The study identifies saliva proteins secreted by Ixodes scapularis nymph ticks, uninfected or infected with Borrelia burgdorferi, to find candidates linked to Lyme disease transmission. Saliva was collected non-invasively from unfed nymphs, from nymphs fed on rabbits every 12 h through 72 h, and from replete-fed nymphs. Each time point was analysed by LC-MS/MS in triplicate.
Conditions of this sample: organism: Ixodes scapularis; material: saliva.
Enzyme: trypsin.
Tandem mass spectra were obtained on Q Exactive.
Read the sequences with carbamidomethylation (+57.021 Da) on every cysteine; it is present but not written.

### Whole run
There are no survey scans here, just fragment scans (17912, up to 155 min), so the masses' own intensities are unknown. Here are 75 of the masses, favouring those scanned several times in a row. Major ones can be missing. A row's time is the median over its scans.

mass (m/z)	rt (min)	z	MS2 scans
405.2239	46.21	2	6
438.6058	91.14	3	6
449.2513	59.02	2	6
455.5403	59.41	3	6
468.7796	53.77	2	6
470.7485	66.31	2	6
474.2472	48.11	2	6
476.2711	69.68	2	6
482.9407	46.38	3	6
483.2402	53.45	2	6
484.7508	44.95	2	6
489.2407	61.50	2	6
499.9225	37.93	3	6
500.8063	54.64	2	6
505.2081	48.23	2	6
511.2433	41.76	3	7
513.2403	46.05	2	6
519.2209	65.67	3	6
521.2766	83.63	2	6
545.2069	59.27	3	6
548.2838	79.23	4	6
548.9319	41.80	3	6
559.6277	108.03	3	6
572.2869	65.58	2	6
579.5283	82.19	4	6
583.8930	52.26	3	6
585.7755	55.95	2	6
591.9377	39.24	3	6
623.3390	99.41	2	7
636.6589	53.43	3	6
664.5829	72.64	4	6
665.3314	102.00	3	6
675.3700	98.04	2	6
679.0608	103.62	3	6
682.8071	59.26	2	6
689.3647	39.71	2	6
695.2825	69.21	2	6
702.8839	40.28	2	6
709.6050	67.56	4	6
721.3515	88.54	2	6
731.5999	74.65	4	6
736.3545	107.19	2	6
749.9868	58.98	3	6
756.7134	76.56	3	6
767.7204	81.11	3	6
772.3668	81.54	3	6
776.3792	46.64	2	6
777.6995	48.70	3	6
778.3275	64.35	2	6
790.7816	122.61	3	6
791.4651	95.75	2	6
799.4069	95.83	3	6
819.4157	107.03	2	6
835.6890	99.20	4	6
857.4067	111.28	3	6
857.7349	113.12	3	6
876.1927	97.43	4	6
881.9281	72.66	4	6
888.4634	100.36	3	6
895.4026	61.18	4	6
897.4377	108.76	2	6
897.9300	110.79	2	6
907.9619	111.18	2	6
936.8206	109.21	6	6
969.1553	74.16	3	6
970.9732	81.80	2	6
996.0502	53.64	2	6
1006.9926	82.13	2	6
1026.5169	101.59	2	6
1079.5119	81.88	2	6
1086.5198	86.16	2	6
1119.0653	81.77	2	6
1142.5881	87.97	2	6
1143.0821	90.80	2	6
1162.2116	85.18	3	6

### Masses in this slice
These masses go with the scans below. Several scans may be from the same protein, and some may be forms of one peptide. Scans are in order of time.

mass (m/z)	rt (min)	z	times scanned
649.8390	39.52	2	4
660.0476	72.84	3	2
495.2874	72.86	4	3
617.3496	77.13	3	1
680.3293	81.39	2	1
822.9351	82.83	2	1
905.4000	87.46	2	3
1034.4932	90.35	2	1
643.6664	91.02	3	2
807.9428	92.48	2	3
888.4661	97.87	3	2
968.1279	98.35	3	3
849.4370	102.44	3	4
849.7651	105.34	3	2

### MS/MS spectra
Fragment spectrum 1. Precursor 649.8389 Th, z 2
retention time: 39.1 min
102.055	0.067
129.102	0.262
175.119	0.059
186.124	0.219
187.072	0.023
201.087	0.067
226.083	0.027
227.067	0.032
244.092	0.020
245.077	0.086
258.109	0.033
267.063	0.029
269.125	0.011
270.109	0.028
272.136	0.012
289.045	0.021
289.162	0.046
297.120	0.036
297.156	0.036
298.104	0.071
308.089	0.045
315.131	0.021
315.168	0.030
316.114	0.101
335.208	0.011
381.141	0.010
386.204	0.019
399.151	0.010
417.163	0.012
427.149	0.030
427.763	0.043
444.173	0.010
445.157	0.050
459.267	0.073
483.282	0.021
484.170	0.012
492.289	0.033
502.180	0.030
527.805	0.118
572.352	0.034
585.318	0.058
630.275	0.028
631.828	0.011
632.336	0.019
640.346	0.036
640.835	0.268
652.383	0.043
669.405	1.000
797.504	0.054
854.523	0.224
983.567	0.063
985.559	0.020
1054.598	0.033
Candidates, best first: none found
Part of the spectrum fits: ENAEGKPLGINR, charge 2, m/z 649.35; its peaks: y1 (175.119), b2 (244.092), y2 (289.162), b3 (315.131), b4 (444.173), y4 (459.267), y5 (572.352), y6 (669.405), y7 (797.504), y8 (854.523), y9 (983.567), y10 (1054.598)

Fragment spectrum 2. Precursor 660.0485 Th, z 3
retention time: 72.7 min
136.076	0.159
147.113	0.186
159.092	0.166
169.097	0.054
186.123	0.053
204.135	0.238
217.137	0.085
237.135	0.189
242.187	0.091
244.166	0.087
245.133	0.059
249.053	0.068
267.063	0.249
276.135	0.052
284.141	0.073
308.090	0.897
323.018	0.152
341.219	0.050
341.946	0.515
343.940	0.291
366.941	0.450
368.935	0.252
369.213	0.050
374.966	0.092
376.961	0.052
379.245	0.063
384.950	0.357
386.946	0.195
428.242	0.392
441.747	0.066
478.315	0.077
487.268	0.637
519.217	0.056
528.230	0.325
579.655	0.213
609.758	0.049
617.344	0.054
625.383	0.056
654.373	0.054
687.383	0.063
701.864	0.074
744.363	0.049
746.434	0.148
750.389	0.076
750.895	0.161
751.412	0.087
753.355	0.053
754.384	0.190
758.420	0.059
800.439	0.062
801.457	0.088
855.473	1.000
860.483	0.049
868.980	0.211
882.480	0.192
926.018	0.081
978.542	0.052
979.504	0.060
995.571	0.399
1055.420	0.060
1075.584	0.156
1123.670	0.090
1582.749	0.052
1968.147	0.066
Candidates, best first:
* KIHVFQELKPASIPWGK 0.99
From: Glyceraldehyde-3-phosphate dehydrogenase (8053012, B7PKP9)
Peak annotations: y1 (147.113), W immonium (159.092), y2-18 (186.123), y2 (204.135), b2 (242.187), int(PASI) (369.213), b3 (379.245), y8^2 (428.242), b7^2 (441.747), b4 (478.315), y4 (487.268), y15^3 (579.655), b5 (625.383), parent-17^3 (654.373), y6 (687.383), b13^2 (746.434), y7 (758.420), y8 (855.473), y15^2 (868.980), b7 (882.480), b8-17 (978.542), b8 (995.571), b9 (1123.670)

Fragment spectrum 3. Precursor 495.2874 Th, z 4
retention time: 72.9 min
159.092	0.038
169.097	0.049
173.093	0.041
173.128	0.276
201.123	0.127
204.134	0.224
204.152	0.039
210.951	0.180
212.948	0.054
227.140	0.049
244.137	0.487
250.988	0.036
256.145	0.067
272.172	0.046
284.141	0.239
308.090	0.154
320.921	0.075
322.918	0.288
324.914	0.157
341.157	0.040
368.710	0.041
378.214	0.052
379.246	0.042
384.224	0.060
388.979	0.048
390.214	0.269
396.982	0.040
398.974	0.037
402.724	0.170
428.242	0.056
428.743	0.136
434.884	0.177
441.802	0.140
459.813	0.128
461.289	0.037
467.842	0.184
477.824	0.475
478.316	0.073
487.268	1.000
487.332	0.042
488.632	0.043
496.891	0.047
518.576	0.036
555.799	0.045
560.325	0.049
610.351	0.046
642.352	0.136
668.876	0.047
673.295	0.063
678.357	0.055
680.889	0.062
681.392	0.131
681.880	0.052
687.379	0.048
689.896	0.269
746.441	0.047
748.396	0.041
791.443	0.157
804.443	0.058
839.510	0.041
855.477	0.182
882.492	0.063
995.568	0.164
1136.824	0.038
The same neutral mass as scan 2, at another charge and at about the same time. Recurring here: that scan's b7, b8, b13^2, y2, y4, y6, y8 and y8^2.
Candidates, best first:
* KIHVFQELKPASIPWGK 0.99
From: Glyceraldehyde-3-phosphate dehydrogenase (8053012, B7PKP9)
Peak annotations: W immonium (159.092), int(PA) (169.097), int(SI-28) (173.128), int(SI) (201.123), y2 (204.134), y4^2 (244.137), int(PW-28) (256.145), int(PW) (284.141), b6-17^2 (368.710), b3 (379.246), int(KPAS) (384.224), y3 (390.214), y8^2 (428.242), b4-17 (461.289), b4 (478.316), y4 (487.268), y12-17^2 (668.876), b12-18^2 (680.889), b12-17^2 (681.392), y6 (687.379), b12^2 (689.896), b13^2 (746.441), y14-18^2 (791.443), y8 (855.477), b7 (882.492), b8 (995.568)

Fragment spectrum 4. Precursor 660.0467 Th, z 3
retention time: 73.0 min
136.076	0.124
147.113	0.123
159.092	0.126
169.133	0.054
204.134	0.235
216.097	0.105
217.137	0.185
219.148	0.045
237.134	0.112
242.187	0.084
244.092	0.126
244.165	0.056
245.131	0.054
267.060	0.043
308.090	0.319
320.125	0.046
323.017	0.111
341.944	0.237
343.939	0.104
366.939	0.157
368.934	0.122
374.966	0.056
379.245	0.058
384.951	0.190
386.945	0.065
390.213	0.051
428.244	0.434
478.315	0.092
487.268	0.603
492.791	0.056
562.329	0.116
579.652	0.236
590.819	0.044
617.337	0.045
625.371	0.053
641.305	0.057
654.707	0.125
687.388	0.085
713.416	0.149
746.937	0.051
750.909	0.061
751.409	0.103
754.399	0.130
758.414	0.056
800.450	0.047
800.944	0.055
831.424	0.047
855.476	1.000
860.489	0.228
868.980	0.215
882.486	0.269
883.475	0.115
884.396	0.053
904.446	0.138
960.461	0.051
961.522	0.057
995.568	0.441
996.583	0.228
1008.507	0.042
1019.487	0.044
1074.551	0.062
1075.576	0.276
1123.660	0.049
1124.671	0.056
The same neutral mass as scan 3, at another charge and at about the same time. Recurring here: that scan's b7, b8, y2, y3, y4, y6, y8 and y8^2.
Candidates, best first:
* KIHVFQELKPASIPWGK 0.99
From: Glyceraldehyde-3-phosphate dehydrogenase (8053012, B7PKP9)
Peak annotations: y1 (147.113), W immonium (159.092), y2 (204.134), int(HV) (237.134), b2 (242.187), b3 (379.245), y3 (390.213), y8^2 (428.244), b4 (478.315), y4 (487.268), b9^2 (562.329), y15^3 (579.652), b5 (625.371), y6 (687.388), y13^2 (750.909), y13^2 M+1 (751.409), y7 (758.414), y14^2 (800.450), y8 (855.476), y15^2 (868.980), b7 (882.486), b8 (995.568), b9 (1123.660), b9 M+1 (1124.671)

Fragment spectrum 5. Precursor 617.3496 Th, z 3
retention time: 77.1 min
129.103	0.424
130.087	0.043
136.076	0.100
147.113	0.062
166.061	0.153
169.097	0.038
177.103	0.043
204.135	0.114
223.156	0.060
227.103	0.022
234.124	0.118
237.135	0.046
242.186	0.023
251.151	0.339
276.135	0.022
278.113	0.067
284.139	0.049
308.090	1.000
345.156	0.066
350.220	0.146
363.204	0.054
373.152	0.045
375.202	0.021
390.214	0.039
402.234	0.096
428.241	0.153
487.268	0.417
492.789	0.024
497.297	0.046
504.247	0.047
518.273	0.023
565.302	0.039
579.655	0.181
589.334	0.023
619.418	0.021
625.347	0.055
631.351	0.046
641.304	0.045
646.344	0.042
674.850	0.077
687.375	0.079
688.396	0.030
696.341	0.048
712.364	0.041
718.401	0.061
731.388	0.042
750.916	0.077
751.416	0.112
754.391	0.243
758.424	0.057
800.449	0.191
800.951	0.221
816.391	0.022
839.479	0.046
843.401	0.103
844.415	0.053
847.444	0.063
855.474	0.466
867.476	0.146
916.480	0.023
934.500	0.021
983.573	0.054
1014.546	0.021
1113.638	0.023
Compared with scan 4, the neutral mass is about 128.09 Da lighter. Shared peaks include scan 4's y3, y4, y7, y8, y8^2, y13^2, y14^2 and y15^3. Shifted by that mass: scan 4's b3 to 251.151 (b2 here), b4 to 350.220 (b3 here), b7 to 754.391 (b6 here), b8 to 867.476 (b7 here).
Candidates, best first:
* IHVFQELKPASIPWGK 0.99
From: Glyceraldehyde-3-phosphate dehydrogenase (8053012, B7PKP9)
Peak annotations: y1-18 (129.103), y1-17 (130.087), y1 (147.113), int(PA) (169.097), y2 (204.135), a2 (223.156), int(HV) (237.135), int(LK) (242.186), b2 (251.151), int(FQ) (276.135), int(PW) (284.139), b3 (350.220), int(VFQ) (375.202), y3 (390.214), y8^2 (428.241), y4 (487.268), int(VFQE) (504.247), y15^3 (579.655), b5 (625.347), y13^2 (750.916), y13^2 M+1 (751.416), b6 (754.391), y7 (758.424), y14^2 (800.449), y14^2 M+1 (800.951), a7 (839.479), y8 (855.474), b7 (867.476), y9 (983.573)

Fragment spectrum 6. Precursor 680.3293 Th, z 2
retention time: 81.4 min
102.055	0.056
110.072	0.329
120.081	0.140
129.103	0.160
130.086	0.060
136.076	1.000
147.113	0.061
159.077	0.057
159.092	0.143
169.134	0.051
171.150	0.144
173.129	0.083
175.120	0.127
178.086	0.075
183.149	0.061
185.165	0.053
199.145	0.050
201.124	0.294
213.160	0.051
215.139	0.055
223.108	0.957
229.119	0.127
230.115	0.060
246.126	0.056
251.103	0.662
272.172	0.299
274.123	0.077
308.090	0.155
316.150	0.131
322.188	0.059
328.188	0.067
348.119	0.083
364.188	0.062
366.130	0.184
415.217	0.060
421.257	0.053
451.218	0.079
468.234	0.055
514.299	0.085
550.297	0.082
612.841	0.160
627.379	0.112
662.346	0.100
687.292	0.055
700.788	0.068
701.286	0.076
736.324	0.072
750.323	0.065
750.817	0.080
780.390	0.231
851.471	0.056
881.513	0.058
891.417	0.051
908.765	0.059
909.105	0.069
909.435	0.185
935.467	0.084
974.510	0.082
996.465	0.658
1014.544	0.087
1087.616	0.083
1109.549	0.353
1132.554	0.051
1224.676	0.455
Candidates, best first:
* SYLSETEEVFR 0.90
From: Putative cathepsin l-like cysteine proteinase b (A0A4D5RGJ6)
Peak annotations: E immonium (102.055), F immonium (120.081), Y immonium (136.076), int(LS-28) (173.129), y1 (175.120), int(LS) (201.124), a2 (223.108), int(EV) (229.119), b2 (251.103), y2 (322.188), b3 (364.188), y3 (421.257), b4 (451.218), y4 (550.297), y6 (780.390), y7-18 (891.417), y7 (909.435), y8 (996.465), y9 (1109.549)

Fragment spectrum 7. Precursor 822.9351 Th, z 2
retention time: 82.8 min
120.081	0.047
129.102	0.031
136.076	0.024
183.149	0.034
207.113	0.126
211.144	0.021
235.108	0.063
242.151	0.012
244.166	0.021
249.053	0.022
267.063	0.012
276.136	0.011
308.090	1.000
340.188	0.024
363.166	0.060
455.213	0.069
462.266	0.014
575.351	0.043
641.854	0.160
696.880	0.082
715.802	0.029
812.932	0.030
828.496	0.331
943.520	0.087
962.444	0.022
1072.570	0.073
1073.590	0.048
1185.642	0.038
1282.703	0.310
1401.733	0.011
Candidates, best first:
* SFQPLEDPGVLSVTR 0.99
From: Transaldolase (A0A4D5RZJ8)
Peak annotations: F immonium (120.081), int(PL-28) (183.149), a2 (207.113), int(PL) (211.144), b2 (235.108), int(FQ) (276.136), int(PLE) (340.188), b3 (363.166), int(PLED) (455.213), y4 (462.266), y5 (575.351), y12^2 (641.854), y13-18^2 (696.880), y8 (828.496), y9 (943.520), y10 (1072.570), y11 (1185.642), y12 (1282.703)

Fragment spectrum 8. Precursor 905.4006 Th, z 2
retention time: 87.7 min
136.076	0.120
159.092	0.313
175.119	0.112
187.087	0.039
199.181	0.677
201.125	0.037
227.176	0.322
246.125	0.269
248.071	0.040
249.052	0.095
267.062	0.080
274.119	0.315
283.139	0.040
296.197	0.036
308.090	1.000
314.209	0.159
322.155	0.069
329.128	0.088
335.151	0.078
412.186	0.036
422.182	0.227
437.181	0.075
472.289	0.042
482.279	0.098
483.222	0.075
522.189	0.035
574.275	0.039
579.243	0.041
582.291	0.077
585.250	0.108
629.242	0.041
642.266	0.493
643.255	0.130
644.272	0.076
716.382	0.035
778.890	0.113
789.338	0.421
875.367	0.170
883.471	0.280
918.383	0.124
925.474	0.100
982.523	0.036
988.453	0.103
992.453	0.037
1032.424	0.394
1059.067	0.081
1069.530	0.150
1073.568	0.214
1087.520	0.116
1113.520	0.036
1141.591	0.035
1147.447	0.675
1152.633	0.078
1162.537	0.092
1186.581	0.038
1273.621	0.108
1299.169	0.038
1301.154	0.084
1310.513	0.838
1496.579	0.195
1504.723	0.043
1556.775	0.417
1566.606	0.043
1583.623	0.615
Candidates, best first:
* LISWYDNEFGYSCR 0.99
From: Glyceraldehyde-3-phosphate dehydrogenase (8053012, B7PKP9)
Peak annotations: Y immonium (136.076), W immonium (159.092), y1 (175.119), a2 (199.181), int(IS) (201.125), b2 (227.176), int(SW-28) (246.125), int(SC) (248.071), int(SW) (274.119), b3-18 (296.197), b3 (314.209), y2 (335.151), y3 (422.182), int(SWY) (437.181), b4-18 (482.279), y4 (585.250), y5 (642.266), y6 (789.338), y7 (918.383), y8 (1032.424), y9 (1147.447), y10 (1310.513), y11 (1496.579), y12-17 (1566.606), y12 (1583.623)

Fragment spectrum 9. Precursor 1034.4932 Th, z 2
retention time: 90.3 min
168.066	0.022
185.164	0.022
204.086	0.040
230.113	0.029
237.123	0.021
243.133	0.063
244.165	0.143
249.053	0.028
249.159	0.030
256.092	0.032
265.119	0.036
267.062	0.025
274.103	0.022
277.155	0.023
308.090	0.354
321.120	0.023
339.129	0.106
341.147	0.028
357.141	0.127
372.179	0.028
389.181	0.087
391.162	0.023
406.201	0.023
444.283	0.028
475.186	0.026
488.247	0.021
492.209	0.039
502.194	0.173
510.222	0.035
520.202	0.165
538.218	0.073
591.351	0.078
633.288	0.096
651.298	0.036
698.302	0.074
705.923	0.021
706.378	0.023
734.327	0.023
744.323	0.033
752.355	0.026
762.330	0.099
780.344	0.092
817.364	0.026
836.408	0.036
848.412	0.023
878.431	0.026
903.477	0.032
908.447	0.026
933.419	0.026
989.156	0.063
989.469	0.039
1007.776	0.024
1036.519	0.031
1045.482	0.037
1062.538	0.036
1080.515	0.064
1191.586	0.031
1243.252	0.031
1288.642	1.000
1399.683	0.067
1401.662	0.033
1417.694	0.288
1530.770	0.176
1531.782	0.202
Candidates, best first:
* EGSTYLEPENIEDFSLPK 0.99
From: Putative cathepsin l-like cysteine proteinase b (A0A4D5RGJ6)
Peak annotations: int(TY-28) (237.123), int(LE) (243.133), y2 (244.165), int(YL-28) (249.159), b3-18 (256.092), int(TY) (265.119), b3 (274.103), int(YL) (277.155), int(PEN) (341.147), b4-18 (357.141), y4 (444.283), a5 (510.222), b5-18 (520.202), b5 (538.218), y5 (591.351), b6-18 (633.288), b6 (651.298), int(PENIED) (698.302), y6 (706.378), b7-18 (762.330), b7 (780.344), y9 (1062.538), y10 (1191.586), y11 (1288.642), y12-18 (1399.683), y12 (1417.694), y13 (1530.770), y13 M+1 (1531.782)

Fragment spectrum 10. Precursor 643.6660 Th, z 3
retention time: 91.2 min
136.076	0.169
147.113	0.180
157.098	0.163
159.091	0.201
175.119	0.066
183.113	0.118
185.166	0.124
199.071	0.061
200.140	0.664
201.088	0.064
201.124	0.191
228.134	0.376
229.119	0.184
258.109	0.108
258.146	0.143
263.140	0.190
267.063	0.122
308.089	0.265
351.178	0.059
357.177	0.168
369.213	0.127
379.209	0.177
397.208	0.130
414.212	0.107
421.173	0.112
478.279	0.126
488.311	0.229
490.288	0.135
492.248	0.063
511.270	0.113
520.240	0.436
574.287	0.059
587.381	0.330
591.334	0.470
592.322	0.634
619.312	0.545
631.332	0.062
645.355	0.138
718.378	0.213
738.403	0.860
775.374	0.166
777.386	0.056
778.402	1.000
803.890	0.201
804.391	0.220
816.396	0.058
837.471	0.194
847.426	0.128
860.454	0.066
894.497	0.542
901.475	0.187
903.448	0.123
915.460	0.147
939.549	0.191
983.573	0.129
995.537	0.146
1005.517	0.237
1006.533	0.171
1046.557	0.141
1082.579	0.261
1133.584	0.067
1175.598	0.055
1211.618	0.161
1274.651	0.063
Candidates, best first:
* VGAEYVVESTGVFTTLEK 0.99
From: Glyceraldehyde-3-phosphate dehydrogenase (8053012, B7PKP9)
Peak annotations: Y immonium (136.076), y1 (147.113), b2 (157.098), a3 (200.140), int(AE) (201.088), int(VE-28) (201.124), b3 (228.134), int(VE) (229.119), int(GAE) (258.109), y2-18 (258.146), int(YV) (263.140), b4 (357.177), int(GAEY) (421.173), y4 (490.288), a5 (492.248), b5 (520.240), y5 (591.334), b6 (619.312), b7 (718.378), y6 (738.403), y14-17^2 (778.402), y7 (837.471), b8 (847.426), y8 (894.497), y17^2 (915.460), y9 (995.537), y10 (1082.579), y11 (1211.618)

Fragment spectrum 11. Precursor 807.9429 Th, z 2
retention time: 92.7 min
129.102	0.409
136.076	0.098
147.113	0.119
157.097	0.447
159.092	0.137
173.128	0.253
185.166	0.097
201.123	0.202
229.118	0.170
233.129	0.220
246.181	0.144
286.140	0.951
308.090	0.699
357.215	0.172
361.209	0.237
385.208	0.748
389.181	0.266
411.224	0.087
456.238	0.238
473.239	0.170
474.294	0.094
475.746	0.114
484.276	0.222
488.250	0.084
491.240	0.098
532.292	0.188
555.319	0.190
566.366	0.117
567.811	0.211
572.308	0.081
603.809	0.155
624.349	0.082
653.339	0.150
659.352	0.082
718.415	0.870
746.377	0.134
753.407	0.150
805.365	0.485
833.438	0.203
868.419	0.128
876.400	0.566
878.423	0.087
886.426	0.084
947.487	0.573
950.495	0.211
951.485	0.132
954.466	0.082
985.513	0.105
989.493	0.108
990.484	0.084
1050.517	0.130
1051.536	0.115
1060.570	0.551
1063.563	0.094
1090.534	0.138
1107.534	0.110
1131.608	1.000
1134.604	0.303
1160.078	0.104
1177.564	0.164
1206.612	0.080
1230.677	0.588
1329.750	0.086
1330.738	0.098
Candidates, best first:
* GVEVVAINDPFIDVK 0.99
From: Glyceraldehyde-3-phosphate dehydrogenase (8053012, B7PKP9)
Peak annotations: a2 (129.102), y1 (147.113), b2 (157.097), int(VE-28) (201.123), int(VE) (229.118), y2 (246.181), b3 (286.140), a4 (357.215), y3 (361.209), b4 (385.208), int(DPFI) (473.239), y4 (474.294), b5 (484.276), b6 (555.319), int(PFIDV) (572.308), y6 (718.415), y7 (833.438), y8 (947.487), y9 (1060.570), y10 (1131.608), y11 (1230.677), y12 (1329.750)

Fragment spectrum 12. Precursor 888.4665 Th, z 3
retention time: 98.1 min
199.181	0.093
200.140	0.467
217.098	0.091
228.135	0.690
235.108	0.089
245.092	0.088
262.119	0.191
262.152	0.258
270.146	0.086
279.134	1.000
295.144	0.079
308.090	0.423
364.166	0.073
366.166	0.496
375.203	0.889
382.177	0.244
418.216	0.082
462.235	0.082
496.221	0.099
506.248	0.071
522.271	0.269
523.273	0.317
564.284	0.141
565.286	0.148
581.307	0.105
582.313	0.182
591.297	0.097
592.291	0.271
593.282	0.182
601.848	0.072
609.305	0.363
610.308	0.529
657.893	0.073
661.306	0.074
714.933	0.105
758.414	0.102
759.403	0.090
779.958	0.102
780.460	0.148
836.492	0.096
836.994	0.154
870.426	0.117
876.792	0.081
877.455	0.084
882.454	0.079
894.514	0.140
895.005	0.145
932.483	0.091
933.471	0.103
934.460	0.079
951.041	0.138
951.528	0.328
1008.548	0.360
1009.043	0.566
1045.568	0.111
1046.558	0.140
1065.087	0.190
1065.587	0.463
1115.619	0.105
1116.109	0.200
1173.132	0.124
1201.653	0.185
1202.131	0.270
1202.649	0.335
Candidates, best first: no peptide assigned

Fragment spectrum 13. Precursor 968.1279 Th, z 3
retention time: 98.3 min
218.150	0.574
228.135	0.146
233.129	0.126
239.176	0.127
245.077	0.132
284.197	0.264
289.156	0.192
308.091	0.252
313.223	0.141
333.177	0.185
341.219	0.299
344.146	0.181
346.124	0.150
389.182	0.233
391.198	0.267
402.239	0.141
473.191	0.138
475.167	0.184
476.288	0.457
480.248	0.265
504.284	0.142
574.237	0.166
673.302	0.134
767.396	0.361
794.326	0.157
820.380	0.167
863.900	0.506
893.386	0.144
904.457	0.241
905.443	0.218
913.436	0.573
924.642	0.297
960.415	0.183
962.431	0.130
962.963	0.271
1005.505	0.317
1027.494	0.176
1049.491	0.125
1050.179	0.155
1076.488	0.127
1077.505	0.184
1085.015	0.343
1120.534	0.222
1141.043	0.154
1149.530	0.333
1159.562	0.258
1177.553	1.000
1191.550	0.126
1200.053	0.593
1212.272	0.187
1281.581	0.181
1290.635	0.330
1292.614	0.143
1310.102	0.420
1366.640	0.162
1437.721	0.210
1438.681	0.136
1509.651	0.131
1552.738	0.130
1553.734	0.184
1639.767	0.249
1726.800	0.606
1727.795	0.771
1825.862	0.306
Candidates, best first:
* GILGYTEDEVVSSDFIGDTHSSIFDAK 0.99
From: Glyceraldehyde-3-phosphate dehydrogenase (8053012, B7PKP9)
Peak annotations: y2 (218.150), int(ED) (245.077), b3 (284.197), a4 (313.223), y3 (333.177), b4 (341.219), int(DEV) (344.146), int(TED) (346.124), int(EDEV) (473.191), int(TEDE) (475.167), a5 (476.288), y4 (480.248), b5 (504.284), y7 (767.396), y15^2 (820.380), y16^2 (863.900), y8 (904.457), y17^2 (913.436), y18^2 (962.963), y9 (1005.505), y19^2 (1027.494), y20-17^2 (1076.488), b10 (1077.505), y20^2 (1085.015), y10 (1120.534), y21^2 (1149.530), y11 (1177.553), y22-17^2 (1191.550), y22^2 (1200.053), y23^2 (1281.581), y12 (1290.635), y24^2 (1310.102), y25^2 (1366.640), y13 (1437.721), y14 (1552.738), y14 M+1 (1553.734), y15 (1639.767), y16 (1726.800), y16 M+1 (1727.795), y17 (1825.862)

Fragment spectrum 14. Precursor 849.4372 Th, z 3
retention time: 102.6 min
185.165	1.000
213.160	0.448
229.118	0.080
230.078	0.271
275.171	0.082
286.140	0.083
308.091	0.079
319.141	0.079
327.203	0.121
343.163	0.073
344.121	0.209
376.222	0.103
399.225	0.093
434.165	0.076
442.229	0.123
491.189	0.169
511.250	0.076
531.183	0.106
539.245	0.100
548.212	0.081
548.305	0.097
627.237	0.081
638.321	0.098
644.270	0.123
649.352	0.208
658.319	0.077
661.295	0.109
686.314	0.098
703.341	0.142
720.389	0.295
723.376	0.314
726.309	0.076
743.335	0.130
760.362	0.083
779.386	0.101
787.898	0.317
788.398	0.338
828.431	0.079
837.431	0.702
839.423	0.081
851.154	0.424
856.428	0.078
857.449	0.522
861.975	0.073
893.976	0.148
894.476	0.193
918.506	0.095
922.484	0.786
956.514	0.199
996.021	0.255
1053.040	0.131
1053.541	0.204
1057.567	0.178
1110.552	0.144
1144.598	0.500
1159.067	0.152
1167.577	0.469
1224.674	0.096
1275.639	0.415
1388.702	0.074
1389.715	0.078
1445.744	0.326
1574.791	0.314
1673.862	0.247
Candidates, best first:
* VINDNFGIVEGLMSTVHATTATQK 0.99
From: Glyceraldehyde-3-phosphate dehydrogenase (8053012, B7PKP9)
Peak annotations: a2 (185.165), b2 (213.160), int(VE) (229.118), int(ND) (230.078), y2 (275.171), int(VEG) (286.140), int(NFG) (319.141), b3 (327.203), int(IND) (343.163), int(NDN) (344.121), y3 (376.222), int(GIVE) (399.225), int(DNFG) (434.165), b4 (442.229), int(NDNF) (491.189), b5-17 (539.245), y5 (548.305), y12^2 (638.321), y6 (649.352), b6-17 (686.314), b6 (703.341), y7 (720.389), y14^2 (723.376), b7-17 (743.335), b7 (760.362), y15-17^2 (779.386), y15^2 (787.898), y15^2 M+1 (788.398), y16-18^2 (828.431), y16^2 (837.431), b8-17 (856.428), y8 (857.449), y17^2 (893.976), y17^2 M+1 (894.476), y18^2 (922.484), y9 (956.514), y19^2 (996.021), y20^2 (1053.040), y20^2 M+1 (1053.541), y10 (1057.567), y21^2 (1110.552), y11 (1144.598), y22-17^2 (1159.067), y22^2 (1167.577), y12 (1275.639), y14 (1445.744), y15 (1574.791), y16 (1673.862)

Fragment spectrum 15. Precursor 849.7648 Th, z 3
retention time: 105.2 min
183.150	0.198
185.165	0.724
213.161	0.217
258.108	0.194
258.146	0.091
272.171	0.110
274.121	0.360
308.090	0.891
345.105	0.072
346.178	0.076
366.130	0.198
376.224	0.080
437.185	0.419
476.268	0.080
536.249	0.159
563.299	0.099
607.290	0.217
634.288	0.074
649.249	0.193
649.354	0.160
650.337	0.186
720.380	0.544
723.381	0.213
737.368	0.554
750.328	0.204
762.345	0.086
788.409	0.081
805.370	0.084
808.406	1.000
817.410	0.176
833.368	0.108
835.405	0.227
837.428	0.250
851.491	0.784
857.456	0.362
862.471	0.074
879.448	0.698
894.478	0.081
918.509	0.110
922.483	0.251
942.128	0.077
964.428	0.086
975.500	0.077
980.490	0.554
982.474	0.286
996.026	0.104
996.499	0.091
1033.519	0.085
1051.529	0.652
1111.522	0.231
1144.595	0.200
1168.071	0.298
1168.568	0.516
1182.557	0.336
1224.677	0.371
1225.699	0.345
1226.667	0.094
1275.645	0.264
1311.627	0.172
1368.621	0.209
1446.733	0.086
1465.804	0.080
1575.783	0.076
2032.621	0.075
Candidates, best first:
* VINDN(deam)FGIVEGLMSTVHATTATQK 0.45
* VIN(deam)DNFGIVEGLMSTVHATTATQK 0.45
Too few site-determining ions to place the modification firmly.
From: Glyceraldehyde-3-phosphate dehydrogenase (8053012, B7PKP9)
Peak annotations under the best match: a2 (185.165), b2 (213.161), y2-17 (258.146), int(NDN(deam)) (345.105), y3 (376.224), y6 (649.354), y7 (720.380), y14^2 (723.381), y16^2 (837.428), y8 (857.456), y18^2 (922.483), y19^2 (996.026), y11 (1144.595), y22^2 (1168.071), y22^2 M+1 (1168.568), y12 (1275.645)

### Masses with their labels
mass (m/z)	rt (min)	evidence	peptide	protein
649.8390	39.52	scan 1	unlabelled	-
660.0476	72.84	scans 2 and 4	KIHVFQELKPASIPWGK	Glyceraldehyde-3-phosphate dehydrogenase (B7PKP9)
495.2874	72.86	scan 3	KIHVFQELKPASIPWGK	Glyceraldehyde-3-phosphate dehydrogenase (B7PKP9)
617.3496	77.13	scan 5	IHVFQELKPASIPWGK	Glyceraldehyde-3-phosphate dehydrogenase (B7PKP9)
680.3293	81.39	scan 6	SYLSETEEVFR	Putative cathepsin l-like cysteine proteinase b (A0A4D5RGJ6)
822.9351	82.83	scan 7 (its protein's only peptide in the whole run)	SFQPLEDPGVLSVTR	Transaldolase (A0A4D5RZJ8) (rests on one peptide)
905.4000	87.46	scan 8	LISWYDNEFGYSCR	Glyceraldehyde-3-phosphate dehydrogenase (B7PKP9)
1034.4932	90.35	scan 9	EGSTYLEPENIEDFSLPK	Putative cathepsin l-like cysteine proteinase b (A0A4D5RGJ6)
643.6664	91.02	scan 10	VGAEYVVESTGVFTTLEK	Glyceraldehyde-3-phosphate dehydrogenase (B7PKP9)
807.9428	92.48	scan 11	GVEVVAINDPFIDVK	Glyceraldehyde-3-phosphate dehydrogenase (B7PKP9)
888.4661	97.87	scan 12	unlabelled	-
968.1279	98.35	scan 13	GILGYTEDEVVSSDFIGDTHSSIFDAK	Glyceraldehyde-3-phosphate dehydrogenase (B7PKP9)
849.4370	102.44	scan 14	VINDNFGIVEGLMSTVHATTATQK	Glyceraldehyde-3-phosphate dehydrogenase (B7PKP9)
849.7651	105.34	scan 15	VINDN(deam)FGIVEGLMSTVHATTATQK (site uncertain)	Glyceraldehyde-3-phosphate dehydrogenase (B7PKP9)

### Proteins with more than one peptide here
- Scans 2, 3, 4, 5, 8, 10, 11, 13, 14 and 15: 7 peptides of Glyceraldehyde-3-phosphate dehydrogenase (8053012, B7PKP9). These scans cover residues 24-38, 70-104, 160-183, 270-296 and 308-321 of its 334 residues.
- Scans 6 and 9: 2 peptides of Putative cathepsin l-like cysteine proteinase b (A0A4D5RGJ6). These scans cover residues 42-52 and 109-126 of its 340 residues.